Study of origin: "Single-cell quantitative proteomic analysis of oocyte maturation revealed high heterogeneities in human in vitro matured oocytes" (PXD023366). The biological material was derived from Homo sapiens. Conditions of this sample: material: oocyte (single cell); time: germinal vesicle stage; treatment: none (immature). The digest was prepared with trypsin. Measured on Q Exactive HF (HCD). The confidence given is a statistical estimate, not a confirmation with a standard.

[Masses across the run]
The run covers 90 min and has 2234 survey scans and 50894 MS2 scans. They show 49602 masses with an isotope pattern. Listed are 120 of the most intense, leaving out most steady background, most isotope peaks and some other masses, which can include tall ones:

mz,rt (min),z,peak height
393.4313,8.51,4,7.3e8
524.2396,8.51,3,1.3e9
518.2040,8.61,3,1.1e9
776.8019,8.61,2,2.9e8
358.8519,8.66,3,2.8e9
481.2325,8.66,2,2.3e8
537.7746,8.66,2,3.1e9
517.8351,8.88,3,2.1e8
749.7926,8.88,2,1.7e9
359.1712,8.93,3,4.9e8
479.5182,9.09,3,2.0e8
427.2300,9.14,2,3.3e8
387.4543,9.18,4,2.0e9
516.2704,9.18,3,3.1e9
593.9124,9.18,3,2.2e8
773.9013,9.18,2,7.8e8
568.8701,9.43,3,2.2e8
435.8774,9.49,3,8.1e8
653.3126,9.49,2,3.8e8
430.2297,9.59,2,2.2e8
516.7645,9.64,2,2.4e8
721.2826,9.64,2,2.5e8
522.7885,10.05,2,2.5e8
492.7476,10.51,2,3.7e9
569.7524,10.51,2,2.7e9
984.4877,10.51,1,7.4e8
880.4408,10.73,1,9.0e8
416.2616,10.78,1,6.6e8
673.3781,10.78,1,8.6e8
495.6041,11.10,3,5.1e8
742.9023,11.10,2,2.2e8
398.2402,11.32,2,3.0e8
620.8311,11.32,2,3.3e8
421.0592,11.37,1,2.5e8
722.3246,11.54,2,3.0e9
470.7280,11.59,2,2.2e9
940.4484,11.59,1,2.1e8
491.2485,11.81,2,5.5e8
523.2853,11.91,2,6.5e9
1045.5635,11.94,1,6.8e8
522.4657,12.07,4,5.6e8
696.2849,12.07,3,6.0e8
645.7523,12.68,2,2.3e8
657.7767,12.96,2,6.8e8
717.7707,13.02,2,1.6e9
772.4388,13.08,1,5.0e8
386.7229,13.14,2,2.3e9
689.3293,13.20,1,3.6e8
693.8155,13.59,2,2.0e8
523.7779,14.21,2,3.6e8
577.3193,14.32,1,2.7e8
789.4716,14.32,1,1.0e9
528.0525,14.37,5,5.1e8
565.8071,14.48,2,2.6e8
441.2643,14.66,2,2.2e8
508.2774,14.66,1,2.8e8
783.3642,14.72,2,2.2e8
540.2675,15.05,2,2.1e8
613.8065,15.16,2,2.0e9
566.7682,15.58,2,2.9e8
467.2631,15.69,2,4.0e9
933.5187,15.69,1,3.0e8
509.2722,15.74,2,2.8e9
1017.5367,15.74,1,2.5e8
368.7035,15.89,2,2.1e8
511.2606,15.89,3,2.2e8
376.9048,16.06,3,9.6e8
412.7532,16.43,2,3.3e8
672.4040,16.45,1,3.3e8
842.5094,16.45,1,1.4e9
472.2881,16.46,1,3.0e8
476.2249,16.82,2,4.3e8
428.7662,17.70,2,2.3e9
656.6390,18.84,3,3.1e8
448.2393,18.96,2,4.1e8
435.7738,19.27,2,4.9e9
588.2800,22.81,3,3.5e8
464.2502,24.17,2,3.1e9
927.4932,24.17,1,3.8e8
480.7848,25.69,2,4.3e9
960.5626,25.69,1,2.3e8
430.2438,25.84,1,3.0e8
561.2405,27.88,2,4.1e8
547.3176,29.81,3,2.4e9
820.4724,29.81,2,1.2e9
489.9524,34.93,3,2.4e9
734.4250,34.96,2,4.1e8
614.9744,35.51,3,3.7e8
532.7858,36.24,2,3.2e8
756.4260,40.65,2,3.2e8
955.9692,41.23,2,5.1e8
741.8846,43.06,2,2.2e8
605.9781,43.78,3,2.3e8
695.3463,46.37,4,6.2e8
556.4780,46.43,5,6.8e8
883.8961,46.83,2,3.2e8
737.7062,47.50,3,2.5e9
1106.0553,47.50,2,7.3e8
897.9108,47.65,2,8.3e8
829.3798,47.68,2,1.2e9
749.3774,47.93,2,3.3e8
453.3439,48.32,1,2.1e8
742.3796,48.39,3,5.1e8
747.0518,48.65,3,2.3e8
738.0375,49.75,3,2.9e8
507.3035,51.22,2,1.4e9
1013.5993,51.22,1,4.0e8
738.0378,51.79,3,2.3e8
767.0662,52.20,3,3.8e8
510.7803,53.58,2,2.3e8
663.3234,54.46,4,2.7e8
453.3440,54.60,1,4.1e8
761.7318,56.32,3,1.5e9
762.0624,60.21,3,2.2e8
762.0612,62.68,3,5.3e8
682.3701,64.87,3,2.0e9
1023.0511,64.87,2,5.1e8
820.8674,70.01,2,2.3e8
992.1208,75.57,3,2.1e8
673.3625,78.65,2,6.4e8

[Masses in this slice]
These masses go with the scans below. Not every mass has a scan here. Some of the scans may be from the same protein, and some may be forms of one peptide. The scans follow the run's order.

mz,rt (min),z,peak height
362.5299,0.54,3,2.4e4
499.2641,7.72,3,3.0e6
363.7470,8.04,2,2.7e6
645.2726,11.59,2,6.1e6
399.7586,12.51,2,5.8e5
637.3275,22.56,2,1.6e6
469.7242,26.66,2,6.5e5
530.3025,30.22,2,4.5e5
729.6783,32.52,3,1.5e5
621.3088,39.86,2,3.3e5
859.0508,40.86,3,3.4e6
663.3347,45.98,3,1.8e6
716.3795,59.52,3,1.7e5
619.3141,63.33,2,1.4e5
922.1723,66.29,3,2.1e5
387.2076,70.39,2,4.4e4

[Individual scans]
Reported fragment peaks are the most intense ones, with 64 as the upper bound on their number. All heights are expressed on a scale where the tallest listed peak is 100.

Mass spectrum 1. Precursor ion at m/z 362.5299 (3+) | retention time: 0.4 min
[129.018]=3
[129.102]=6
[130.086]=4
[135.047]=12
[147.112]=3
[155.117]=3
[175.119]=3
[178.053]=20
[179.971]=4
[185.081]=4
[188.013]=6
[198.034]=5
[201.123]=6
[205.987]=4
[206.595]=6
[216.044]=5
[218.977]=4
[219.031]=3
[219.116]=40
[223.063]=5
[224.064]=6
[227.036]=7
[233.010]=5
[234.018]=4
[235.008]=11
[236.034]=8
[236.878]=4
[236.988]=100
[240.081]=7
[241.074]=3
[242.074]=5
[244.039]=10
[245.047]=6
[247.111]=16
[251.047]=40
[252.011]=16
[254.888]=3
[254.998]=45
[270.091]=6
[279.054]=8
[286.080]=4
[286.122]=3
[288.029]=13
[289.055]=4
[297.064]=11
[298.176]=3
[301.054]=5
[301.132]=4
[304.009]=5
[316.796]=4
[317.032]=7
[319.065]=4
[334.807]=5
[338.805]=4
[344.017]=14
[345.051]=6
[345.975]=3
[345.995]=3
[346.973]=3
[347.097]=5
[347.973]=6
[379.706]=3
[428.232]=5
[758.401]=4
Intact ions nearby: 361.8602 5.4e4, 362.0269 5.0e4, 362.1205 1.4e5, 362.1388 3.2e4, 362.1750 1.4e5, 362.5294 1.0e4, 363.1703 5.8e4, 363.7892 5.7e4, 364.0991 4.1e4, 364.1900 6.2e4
What it could be: no reliable match

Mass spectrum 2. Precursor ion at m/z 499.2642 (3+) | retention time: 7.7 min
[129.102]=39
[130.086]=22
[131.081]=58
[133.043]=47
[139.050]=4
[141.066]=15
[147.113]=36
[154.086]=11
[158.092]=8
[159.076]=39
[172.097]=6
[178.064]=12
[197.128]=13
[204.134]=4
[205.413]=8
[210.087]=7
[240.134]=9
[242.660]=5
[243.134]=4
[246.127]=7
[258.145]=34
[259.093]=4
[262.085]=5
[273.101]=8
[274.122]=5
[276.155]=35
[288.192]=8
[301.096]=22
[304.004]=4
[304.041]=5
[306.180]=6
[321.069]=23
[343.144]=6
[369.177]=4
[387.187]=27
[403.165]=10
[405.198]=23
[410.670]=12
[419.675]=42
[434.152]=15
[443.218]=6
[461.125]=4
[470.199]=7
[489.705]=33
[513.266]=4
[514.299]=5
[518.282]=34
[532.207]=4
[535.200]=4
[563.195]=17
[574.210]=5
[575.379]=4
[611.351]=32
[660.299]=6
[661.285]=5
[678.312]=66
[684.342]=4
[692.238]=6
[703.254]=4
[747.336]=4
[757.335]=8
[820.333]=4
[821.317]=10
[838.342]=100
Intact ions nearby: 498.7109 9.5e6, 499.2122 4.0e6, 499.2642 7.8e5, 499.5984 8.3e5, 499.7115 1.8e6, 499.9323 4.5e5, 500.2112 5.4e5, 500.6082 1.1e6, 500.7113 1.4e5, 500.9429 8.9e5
What it could be:
#1 KPSEAKEDPPNVGK | 0.90
Protein: Histone H1.8 (H1-8, Q8IZA3)
Fragment annotation: y(1)-H2O at 129.102, y(1)-NH3 at 130.086, y(1) at 147.113, y(2) at 204.134, y(6)^2+ at 306.180, b(8)^2+ at 443.218, b(5) at 513.266, y(5) at 514.299, y(6) at 611.351, y(13)^2+ at 684.342
Likely also present: GTC(cam)C(cam)LEEK (2+), giving b(2) at 159.076, y(2) at 276.155, y(3) at 405.198, y(4) at 518.282, y(5) at 678.312, y(6) at 838.342

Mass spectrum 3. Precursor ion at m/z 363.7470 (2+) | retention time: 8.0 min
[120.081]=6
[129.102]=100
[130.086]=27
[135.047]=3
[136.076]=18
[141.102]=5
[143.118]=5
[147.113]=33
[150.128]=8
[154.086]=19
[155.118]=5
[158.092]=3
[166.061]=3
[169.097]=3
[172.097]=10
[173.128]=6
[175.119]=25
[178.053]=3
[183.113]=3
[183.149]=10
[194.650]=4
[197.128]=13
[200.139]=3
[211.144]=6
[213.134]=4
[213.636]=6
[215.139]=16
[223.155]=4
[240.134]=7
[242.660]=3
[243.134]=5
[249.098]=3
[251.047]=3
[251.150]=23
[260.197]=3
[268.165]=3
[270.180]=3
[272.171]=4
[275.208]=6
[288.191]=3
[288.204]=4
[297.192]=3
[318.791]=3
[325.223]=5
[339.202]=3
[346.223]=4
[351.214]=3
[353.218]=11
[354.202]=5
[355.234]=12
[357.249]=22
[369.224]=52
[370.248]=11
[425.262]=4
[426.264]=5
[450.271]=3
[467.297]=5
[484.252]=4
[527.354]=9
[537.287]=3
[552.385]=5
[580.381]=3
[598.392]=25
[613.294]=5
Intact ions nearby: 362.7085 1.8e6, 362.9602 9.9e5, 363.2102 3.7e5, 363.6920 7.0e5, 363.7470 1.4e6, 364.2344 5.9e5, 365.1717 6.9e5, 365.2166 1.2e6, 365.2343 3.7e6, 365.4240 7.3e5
What it could be:
#1 KAGLPIK | 0.98
Protein: Histone H1.8 (H1-8, Q8IZA3)
Fragment annotation: y(1)-H2O at 129.102, y(1)-NH3 at 130.086, y(1) at 147.113, b(2)-NH3 at 183.113, b(2) at 200.139, b(3)-NH3 at 240.134, y(2) at 260.197, GLP internal at 268.165, AGLP internal at 339.202, b(4)-NH3 at 353.218, p-NH3^2+ at 355.234, y(3) at 357.249, b(4) at 370.248, b(5)-NH3 at 450.271, b(5) at 467.297, y(5) at 527.354, a(6) at 552.385, b(6) at 580.381, y(6) at 598.392

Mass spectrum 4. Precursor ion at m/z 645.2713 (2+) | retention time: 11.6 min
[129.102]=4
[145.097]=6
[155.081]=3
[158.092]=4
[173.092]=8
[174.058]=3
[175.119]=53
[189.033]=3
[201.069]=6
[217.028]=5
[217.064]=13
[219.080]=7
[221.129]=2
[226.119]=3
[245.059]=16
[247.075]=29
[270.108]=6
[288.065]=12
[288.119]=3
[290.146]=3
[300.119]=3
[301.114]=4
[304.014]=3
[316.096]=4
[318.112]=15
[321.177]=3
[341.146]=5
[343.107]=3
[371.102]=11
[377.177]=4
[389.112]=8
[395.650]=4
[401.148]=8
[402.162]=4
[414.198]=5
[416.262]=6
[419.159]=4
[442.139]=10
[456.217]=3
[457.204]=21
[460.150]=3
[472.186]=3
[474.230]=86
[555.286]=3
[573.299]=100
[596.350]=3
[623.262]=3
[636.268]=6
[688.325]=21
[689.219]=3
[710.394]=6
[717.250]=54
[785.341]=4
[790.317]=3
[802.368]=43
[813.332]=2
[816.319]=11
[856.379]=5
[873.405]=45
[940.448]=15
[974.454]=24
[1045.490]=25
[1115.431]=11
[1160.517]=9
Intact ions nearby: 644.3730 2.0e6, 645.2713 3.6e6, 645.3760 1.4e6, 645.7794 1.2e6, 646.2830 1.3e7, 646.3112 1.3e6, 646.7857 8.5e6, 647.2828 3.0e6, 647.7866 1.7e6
What it could be:
#1 M(ox)D(-h2o)ATANDVPSDR | 0.90
Protein: Protein disulfide-isomerase A4 (PDIA4, P13667)
Fragment annotation: AT-CO internal at 145.097, AT-H2O internal at 155.081, y(1)-NH3 at 158.092, AT internal at 173.092, y(1) at 175.119, a(2) at 217.064, b(2) at 245.059, D(-h2o)AT internal at 270.108, y(2) at 290.146, PSD internal at 300.119, AND internal at 301.114, b(3) at 316.096, D(-h2o)ATA internal at 341.146, y(3) at 377.177, TAND internal at 402.162, y(4)-H2O at 456.217, y(4)-NH3 at 457.204, y(4) at 474.230, y(5)-H2O at 555.286, y(5) at 573.299, p-H2O^2+ at 636.268, y(6) at 688.325, b(7) at 717.250, y(7)-NH3 at 785.341, y(7) at 802.368, b(8) at 816.319, y(8)-NH3 at 856.379, y(8) at 873.405, y(9) at 974.454, y(10) at 1045.490, b(11) at 1115.431

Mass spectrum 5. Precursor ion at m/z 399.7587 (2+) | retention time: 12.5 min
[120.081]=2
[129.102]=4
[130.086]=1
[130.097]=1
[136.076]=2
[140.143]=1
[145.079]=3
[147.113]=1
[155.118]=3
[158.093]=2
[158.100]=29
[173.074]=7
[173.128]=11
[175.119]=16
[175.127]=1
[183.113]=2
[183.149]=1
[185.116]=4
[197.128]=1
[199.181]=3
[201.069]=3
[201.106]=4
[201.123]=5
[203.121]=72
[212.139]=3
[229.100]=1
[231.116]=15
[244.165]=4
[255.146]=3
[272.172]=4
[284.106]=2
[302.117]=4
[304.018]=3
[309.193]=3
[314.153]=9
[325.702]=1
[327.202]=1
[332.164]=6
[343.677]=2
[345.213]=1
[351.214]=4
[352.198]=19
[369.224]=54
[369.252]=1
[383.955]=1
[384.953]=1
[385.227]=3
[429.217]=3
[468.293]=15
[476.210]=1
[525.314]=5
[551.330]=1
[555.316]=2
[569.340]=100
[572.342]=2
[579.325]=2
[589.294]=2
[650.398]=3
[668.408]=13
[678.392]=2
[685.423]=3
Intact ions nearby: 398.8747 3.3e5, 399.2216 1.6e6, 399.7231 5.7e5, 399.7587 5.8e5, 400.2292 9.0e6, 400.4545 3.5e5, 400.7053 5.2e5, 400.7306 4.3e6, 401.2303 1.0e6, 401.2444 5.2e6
What it could be:
#1 ILQVTPK | 0.90
Protein: Immunoglobulin superfamily member 10 (IGSF10, Q6WRI0) (or a close relative)
Fragment annotation: y(1)-H2O at 129.102, y(1)-NH3 at 130.086, y(1) at 147.113, a(2) at 199.181, y(2) at 244.165, y(3)-H2O at 327.202, y(3) at 345.213, y(5)-NH3 at 555.316, y(5) at 572.342, y(6) at 685.423
Likely also present: MVTVPPR (2+), giving y(1) at 175.119, b(2) at 231.116, y(2) at 272.172, b(3) at 332.164, y(3) at 369.224, y(4) at 468.293, y(5) at 569.340, y(6) at 668.408

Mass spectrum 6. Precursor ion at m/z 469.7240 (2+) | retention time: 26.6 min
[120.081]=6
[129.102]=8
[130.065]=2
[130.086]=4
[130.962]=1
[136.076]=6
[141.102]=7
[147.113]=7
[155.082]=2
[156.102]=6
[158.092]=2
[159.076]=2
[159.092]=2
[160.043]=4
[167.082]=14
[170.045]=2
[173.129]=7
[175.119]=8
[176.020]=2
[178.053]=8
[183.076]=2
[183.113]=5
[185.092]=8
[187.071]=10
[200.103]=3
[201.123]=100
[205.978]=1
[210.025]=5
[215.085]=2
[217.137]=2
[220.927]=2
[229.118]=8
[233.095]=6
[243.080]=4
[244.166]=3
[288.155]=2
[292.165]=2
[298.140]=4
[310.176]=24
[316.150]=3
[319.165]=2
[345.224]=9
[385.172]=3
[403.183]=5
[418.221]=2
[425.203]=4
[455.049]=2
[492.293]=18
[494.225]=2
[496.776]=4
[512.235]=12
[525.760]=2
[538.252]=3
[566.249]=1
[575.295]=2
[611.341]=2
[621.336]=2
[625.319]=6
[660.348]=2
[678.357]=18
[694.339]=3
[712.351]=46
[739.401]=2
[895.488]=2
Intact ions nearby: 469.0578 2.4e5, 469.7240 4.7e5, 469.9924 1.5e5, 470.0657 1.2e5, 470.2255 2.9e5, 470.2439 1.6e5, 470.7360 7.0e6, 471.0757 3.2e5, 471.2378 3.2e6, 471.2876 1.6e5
What it could be:
#1 EMGEFGLR | 0.99
Protein: Retinal dehydrogenase 2 (ALDH1A2, O94788)
Fragment annotation: imm. F at 120.081, y(1)-NH3 at 158.092, y(1) at 175.119, a(2) at 233.095, b(2)-H2O at 243.080, y(3) at 345.224, y(4) at 492.293, y(5) at 621.336, y(6)-H2O at 660.348, y(6) at 678.357

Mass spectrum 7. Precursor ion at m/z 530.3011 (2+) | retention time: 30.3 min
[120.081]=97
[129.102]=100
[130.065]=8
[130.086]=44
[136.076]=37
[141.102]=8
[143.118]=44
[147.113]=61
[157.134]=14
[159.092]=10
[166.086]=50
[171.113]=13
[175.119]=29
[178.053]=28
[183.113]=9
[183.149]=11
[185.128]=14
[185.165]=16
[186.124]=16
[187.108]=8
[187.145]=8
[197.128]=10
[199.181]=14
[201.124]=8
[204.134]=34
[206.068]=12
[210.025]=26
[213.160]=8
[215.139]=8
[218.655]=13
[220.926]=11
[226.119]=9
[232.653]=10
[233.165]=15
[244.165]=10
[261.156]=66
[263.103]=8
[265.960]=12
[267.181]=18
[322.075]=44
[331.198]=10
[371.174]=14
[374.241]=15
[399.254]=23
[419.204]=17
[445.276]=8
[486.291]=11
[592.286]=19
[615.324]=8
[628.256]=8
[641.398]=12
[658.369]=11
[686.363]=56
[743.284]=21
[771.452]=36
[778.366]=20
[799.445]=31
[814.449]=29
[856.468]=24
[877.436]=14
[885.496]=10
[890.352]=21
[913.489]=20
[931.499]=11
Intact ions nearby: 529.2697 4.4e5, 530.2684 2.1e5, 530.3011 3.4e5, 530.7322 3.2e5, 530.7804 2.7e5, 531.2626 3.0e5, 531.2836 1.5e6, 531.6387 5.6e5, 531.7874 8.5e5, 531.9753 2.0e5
What it could be: not identified

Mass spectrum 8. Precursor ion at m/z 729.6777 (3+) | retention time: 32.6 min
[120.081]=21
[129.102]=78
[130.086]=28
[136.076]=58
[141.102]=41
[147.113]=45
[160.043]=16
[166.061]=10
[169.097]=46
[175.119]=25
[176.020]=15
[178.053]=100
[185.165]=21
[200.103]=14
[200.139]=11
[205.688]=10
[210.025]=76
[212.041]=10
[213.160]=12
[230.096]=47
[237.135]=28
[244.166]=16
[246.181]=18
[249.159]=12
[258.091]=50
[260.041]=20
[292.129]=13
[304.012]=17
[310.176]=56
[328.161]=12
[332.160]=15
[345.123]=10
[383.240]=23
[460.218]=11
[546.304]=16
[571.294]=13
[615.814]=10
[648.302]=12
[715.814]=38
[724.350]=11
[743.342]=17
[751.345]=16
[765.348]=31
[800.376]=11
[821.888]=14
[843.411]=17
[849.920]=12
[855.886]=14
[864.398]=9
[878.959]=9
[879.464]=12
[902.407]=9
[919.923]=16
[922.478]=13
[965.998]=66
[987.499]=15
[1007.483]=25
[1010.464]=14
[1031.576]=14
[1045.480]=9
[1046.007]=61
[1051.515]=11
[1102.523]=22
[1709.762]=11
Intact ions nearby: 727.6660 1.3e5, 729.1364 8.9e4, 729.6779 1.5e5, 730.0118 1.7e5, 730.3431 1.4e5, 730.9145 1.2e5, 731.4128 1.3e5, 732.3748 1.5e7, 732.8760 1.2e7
What it could be:
#1 PAYQQYQDAANNLREDYK | 0.99
Protein: Protein disulfide-isomerase A4 (PDIA4, P13667)
Fragment annotation: y(1)-H2O at 129.102, y(1)-NH3 at 130.086, imm. Y at 136.076, a(2) at 141.102, y(1) at 147.113, b(2) at 169.097, y(2) at 310.176, b(3) at 332.160, b(4) at 460.218, b(6) at 751.345, y(13)^2+ at 800.376, y(14)-NH3^2+ at 855.886, y(14)^2+ at 864.398, y(15)-NH3^2+ at 919.923, y(17)^2+ at 1045.480, y(8) at 1051.515

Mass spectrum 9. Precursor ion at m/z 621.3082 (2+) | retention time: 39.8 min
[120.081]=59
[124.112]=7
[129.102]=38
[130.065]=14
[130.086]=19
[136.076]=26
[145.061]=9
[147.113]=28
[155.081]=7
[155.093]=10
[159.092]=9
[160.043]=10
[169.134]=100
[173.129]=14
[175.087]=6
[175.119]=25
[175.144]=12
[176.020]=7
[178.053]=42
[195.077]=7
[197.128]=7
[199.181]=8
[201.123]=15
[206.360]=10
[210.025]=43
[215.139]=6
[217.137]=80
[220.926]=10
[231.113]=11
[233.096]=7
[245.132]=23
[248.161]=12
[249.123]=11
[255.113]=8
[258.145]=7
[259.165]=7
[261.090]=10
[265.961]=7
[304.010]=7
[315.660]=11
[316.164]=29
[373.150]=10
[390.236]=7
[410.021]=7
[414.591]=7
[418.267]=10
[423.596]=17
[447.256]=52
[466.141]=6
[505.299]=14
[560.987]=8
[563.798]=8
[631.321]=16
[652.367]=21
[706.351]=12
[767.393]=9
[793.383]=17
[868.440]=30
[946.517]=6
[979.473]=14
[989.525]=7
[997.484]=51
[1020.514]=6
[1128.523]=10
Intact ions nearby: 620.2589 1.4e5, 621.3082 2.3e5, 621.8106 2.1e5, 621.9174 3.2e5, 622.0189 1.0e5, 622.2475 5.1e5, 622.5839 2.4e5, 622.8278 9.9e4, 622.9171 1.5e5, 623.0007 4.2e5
What it could be:
#1 LMETDFSGLTK | 0.99
Protein: Immunoglobulin superfamily member 10 (IGSF10, Q6WRI0)
Fragment annotation: imm. F at 120.081, y(1)-H2O at 129.102, y(1)-NH3 at 130.086, y(1) at 147.113, a(2) at 217.137, b(2) at 245.132, y(2) at 248.161, SGL internal at 258.145, y(4) at 418.267, y(5) at 505.299, y(6) at 652.367, y(7) at 767.393, y(8) at 868.440, y(9)-H2O at 979.473, y(9) at 997.484, y(10) at 1128.523

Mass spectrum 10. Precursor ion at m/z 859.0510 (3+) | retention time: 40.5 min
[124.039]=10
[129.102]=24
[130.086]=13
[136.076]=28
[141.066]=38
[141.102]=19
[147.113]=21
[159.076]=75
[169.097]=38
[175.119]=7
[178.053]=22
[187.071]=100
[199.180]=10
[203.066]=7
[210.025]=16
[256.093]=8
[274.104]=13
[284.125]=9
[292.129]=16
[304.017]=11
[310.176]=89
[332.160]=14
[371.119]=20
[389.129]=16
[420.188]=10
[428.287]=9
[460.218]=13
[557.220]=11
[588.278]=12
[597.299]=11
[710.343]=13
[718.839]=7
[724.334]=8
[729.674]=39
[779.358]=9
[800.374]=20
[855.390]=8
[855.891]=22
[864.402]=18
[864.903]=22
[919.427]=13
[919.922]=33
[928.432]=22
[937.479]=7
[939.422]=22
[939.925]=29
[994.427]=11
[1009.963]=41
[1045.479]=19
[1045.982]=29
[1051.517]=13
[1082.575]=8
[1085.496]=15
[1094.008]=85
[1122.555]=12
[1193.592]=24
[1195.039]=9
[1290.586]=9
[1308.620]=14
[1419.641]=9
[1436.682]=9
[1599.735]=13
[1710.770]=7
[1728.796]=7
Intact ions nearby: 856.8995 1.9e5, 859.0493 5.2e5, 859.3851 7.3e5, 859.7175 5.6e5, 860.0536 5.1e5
Relative to scan 8, this peptide measures about 388.12 Da heavier. Recurring here: that scan's y(1), y(2), y(8), y(13)^2+, y(14)^2+ and y(17)^2+. Moved by the same mass: that scan's b(2) to 557.220 (b(6) here).
What it could be:
#1 GESDPAYQQYQDAANNLREDYK | 0.99
Protein: Protein disulfide-isomerase A4 (PDIA4, P13667)
Fragment annotation: y(1)-H2O at 129.102, y(1)-NH3 at 130.086, imm. Y at 136.076, PA-CO internal at 141.102, y(1) at 147.113, a(2) at 159.076, PA internal at 169.097, b(2) at 187.071, SD internal at 203.066, b(3)-H2O at 256.093, b(3) at 274.104, DPA internal at 284.125, YQ internal at 292.129, y(2) at 310.176, PAY internal at 332.160, b(4)-H2O at 371.119, b(4) at 389.129, YQQ internal at 420.188, PAYQ internal at 460.218, b(6) at 557.220, PAYQQ internal at 588.278, y(10)^2+ at 597.299, y(5) at 710.343, y(12)^2+ at 718.839, y(13)^2+ at 800.374, y(14)-H2O^2+ at 855.390, y(14)-NH3^2+ at 855.891, y(14)^2+ at 864.402, y(14)^2+ iso1 at 864.903, y(15)-H2O^2+ at 919.427, y(15)-NH3^2+ at 919.922, y(15)^2+ at 928.432, y(7) at 937.479, y(16)^2+ at 1009.963, y(17)^2+ at 1045.479, y(17)^2+ iso1 at 1045.982, y(8) at 1051.517, y(18)-NH3^2+ at 1085.496, y(18)^2+ at 1094.008, y(9) at 1122.555, y(10) at 1193.592, y(20)^2+ at 1195.039, y(11) at 1308.620, y(12)-NH3 at 1419.641, y(12) at 1436.682, y(13) at 1599.735, y(14)-NH3 at 1710.770

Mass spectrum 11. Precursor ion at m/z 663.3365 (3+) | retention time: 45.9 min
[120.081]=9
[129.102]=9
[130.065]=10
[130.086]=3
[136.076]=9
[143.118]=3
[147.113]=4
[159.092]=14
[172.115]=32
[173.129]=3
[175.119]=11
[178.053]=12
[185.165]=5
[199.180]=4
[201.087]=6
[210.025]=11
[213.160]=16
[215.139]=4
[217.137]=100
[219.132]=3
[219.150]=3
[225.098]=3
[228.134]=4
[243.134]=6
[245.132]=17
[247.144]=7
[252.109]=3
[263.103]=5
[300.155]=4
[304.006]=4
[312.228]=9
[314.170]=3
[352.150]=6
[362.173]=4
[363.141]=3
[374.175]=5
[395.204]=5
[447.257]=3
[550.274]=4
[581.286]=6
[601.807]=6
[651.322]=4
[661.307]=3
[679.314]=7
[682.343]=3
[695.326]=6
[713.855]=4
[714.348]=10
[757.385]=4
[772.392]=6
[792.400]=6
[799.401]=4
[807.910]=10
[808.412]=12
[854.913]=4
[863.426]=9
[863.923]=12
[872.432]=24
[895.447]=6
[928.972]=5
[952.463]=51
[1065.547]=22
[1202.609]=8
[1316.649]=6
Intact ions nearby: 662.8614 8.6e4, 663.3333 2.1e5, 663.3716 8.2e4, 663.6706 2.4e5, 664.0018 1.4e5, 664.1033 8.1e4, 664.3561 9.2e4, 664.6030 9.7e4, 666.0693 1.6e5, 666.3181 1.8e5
What it could be:
#1 MIEAVQNHIGSLNWGYR | 0.99
Protein: Thioredoxin reductase 1, cytoplasmic (TXNRD1, Q16881)
Fragment annotation: imm. Y at 136.076, imm. W at 159.092, y(1) at 175.119, EA internal at 201.087, IE-CO internal at 215.139, a(2) at 217.137, VQ internal at 228.134, IE internal at 243.134, b(2) at 245.132, NH internal at 252.109, EAV internal at 300.155, IEA internal at 314.170, b(3) at 374.175, y(3) at 395.204, y(4) at 581.286, y(10)^2+ at 601.807, y(5) at 695.326, y(12)-H2O^2+ at 713.855, y(12)-NH3^2+ at 714.348, y(13)^2+ at 772.392, y(14)-NH3^2+ at 799.401, y(14)^2+ at 807.910, y(6) at 808.412, y(15)-H2O^2+ at 863.426, y(15)-NH3^2+ at 863.923, y(15)^2+ at 872.432, y(7) at 895.447, y(16)^2+ at 928.972, y(8) at 952.463, y(9) at 1065.547, y(10) at 1202.609, y(11) at 1316.649

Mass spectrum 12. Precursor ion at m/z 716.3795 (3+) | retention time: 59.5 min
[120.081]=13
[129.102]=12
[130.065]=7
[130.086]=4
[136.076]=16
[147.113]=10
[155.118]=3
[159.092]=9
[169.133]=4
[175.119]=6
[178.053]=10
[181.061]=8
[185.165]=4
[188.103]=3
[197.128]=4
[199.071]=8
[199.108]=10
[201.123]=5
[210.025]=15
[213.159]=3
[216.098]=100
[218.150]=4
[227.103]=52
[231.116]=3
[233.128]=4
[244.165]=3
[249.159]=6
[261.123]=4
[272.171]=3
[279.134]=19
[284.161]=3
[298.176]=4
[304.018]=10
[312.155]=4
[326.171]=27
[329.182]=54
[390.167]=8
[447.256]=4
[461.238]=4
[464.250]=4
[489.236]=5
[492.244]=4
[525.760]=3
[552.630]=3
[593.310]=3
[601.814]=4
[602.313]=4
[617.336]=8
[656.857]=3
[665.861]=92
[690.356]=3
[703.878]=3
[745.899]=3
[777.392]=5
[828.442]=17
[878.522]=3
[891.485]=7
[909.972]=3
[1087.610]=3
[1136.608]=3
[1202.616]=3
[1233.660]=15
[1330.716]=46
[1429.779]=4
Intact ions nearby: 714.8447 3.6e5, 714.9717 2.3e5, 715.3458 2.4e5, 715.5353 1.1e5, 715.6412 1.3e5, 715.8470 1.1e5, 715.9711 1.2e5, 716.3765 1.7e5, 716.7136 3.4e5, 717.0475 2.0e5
What it could be:
#1 SQLYPEVPPEEFRPFLAK | 0.99
Protein: COMM domain-containing protein 1 (COMMD1, Q8N668)
Fragment annotation: imm. F at 120.081, y(1)-H2O at 129.102, y(1)-NH3 at 130.086, imm. Y at 136.076, y(1) at 147.113, VP-CO internal at 169.133, a(2) at 188.103, VP internal at 197.128, b(2)-NH3 at 199.071, PE-CO internal at 199.108, y(2)-NH3 at 201.123, b(2) at 216.098, y(2) at 218.150, PE internal at 227.103, YP-CO internal at 233.128, YP internal at 261.123, b(3)-NH3 at 312.155, PEV internal at 326.171, b(3) at 329.182, YPE internal at 390.167, a(4) at 464.250, YPEV internal at 489.236, b(4) at 492.244, y(10)^2+ at 617.336, y(11)-H2O^2+ at 656.857, y(11)^2+ at 665.861, y(14)^2+ at 828.442, y(7) at 878.522, y(15)^2+ at 909.972, y(9) at 1136.608, y(10) at 1233.660, y(11) at 1330.716, y(12) at 1429.779

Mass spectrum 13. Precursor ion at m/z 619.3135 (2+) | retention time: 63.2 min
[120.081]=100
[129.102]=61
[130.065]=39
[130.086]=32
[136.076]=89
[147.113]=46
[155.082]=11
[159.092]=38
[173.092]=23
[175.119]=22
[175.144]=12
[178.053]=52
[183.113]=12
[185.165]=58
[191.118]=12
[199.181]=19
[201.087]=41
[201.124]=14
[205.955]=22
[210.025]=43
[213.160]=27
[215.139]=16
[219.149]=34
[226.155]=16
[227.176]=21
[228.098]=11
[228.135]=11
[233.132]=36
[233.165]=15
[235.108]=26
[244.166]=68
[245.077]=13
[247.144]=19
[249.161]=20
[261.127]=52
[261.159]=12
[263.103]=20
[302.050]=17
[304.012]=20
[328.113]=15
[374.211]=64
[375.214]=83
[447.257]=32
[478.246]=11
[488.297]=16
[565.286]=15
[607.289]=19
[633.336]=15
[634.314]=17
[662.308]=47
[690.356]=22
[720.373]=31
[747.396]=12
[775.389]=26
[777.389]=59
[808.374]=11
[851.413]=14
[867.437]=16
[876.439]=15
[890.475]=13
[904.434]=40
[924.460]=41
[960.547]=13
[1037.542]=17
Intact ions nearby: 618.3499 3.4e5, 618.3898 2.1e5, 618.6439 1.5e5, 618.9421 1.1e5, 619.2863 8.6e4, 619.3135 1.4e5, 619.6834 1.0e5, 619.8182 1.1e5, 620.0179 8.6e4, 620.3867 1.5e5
What it could be:
#1 AELGFLESCLR | 0.95
Protein: Geranylgeranyl transferase type-2 subunit alpha (RABGGTA, Q92696)
Fragment annotation: imm. F at 120.081, a(2) at 173.092, y(1) at 175.119, b(2) at 201.087, y(4) at 478.246, y(5) at 607.289, y(6) at 720.373, y(7) at 867.437, y(8) at 924.460, y(9) at 1037.542

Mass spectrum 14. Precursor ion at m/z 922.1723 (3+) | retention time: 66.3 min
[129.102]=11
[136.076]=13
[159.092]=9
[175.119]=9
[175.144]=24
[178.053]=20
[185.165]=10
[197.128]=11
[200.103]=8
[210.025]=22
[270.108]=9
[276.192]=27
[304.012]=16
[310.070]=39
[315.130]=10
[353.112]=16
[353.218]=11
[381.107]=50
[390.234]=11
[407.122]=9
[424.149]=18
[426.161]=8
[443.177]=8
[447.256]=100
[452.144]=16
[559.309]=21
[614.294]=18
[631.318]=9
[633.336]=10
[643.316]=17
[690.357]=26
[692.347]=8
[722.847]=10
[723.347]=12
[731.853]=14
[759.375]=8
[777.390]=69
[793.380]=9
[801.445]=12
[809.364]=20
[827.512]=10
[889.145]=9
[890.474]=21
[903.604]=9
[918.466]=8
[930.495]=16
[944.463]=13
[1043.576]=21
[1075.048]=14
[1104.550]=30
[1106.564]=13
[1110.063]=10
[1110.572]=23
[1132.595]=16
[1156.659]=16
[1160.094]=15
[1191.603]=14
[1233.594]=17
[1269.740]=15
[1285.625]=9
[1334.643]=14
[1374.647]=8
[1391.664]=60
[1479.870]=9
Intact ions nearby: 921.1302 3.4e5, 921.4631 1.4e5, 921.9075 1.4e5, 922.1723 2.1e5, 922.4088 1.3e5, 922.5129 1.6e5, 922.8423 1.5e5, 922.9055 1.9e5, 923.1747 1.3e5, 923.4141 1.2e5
What it could be:
#1 VPSEESTTLVQNPLLLLENKPSVEK | 0.90
Protein: Immunoglobulin superfamily member 10 (IGSF10, Q6WRI0)
Fragment annotation: y(1)-H2O at 129.102, b(2) at 197.128, y(5) at 559.309, y(7) at 801.445, y(24)^3+ at 889.145, y(8) at 930.495, b(9) at 944.463, y(9) at 1043.576, y(10) at 1156.659, y(11) at 1269.740, b(12) at 1285.625, y(13) at 1479.870

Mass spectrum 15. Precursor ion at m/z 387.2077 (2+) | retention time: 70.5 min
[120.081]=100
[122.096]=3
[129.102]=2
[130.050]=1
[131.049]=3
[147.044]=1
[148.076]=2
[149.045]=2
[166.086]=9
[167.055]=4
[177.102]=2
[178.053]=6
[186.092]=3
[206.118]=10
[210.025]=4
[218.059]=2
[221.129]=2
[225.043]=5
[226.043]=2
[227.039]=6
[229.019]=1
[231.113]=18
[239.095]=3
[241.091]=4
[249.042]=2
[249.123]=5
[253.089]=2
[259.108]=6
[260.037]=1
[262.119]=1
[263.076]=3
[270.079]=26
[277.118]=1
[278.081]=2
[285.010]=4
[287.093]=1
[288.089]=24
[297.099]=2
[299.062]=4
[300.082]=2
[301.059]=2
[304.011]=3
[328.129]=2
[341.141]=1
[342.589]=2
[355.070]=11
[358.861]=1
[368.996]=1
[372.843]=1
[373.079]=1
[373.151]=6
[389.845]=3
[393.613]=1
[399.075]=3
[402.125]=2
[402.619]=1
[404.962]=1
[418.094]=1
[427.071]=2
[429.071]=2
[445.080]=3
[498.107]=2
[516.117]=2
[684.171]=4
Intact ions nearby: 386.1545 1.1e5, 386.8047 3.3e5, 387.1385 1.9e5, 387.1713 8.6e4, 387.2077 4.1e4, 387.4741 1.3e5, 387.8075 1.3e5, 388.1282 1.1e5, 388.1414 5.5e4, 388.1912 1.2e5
What it could be: unknown

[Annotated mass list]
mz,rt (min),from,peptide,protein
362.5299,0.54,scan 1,unlabelled,-
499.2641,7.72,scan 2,KPSEAKEDPPNVGK,H1-8
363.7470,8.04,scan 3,KAGLPIK,H1-8
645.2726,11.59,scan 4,M(ox)D(-h2o)ATANDVPSDR,PDIA4
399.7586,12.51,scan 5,ILQVTPK,IGSF10 (or a close relative)
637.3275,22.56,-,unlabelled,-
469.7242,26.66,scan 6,EMGEFGLR,ALDH1A2
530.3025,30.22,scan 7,unlabelled,-
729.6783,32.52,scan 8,PAYQQYQDAANNLREDYK,PDIA4
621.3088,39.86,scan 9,LMETDFSGLTK,IGSF10
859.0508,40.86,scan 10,GESDPAYQQYQDAANNLREDYK,PDIA4
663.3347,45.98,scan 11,MIEAVQNHIGSLNWGYR,TXNRD1
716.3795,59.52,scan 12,SQLYPEVPPEEFRPFLAK,COMMD1
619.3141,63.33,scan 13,AELGFLESCLR,RABGGTA
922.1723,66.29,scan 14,VPSEESTTLVQNPLLLLENKPSVEK,IGSF10
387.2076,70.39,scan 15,unlabelled,-

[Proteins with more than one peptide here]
- Scans 2 and 3: 2 peptides of Histone H1.8 (H1-8, Q8IZA3). These scans cover residues 159-172 and 327-333 of its 346 residues.
- Scans 4, 8 and 10: 3 peptides of Protein disulfide-isomerase A4 (PDIA4, P13667). These scans cover residues 314-335 and 583-594 of its 645 residues.
- Scans 5, 9 and 14: 3 peptides of Immunoglobulin superfamily member 10 (IGSF10, Q6WRI0). These scans cover residues 72-82, 632-638 and 1097-1121 of its 2623 residues. 1 of the peptides could also come from a close relative.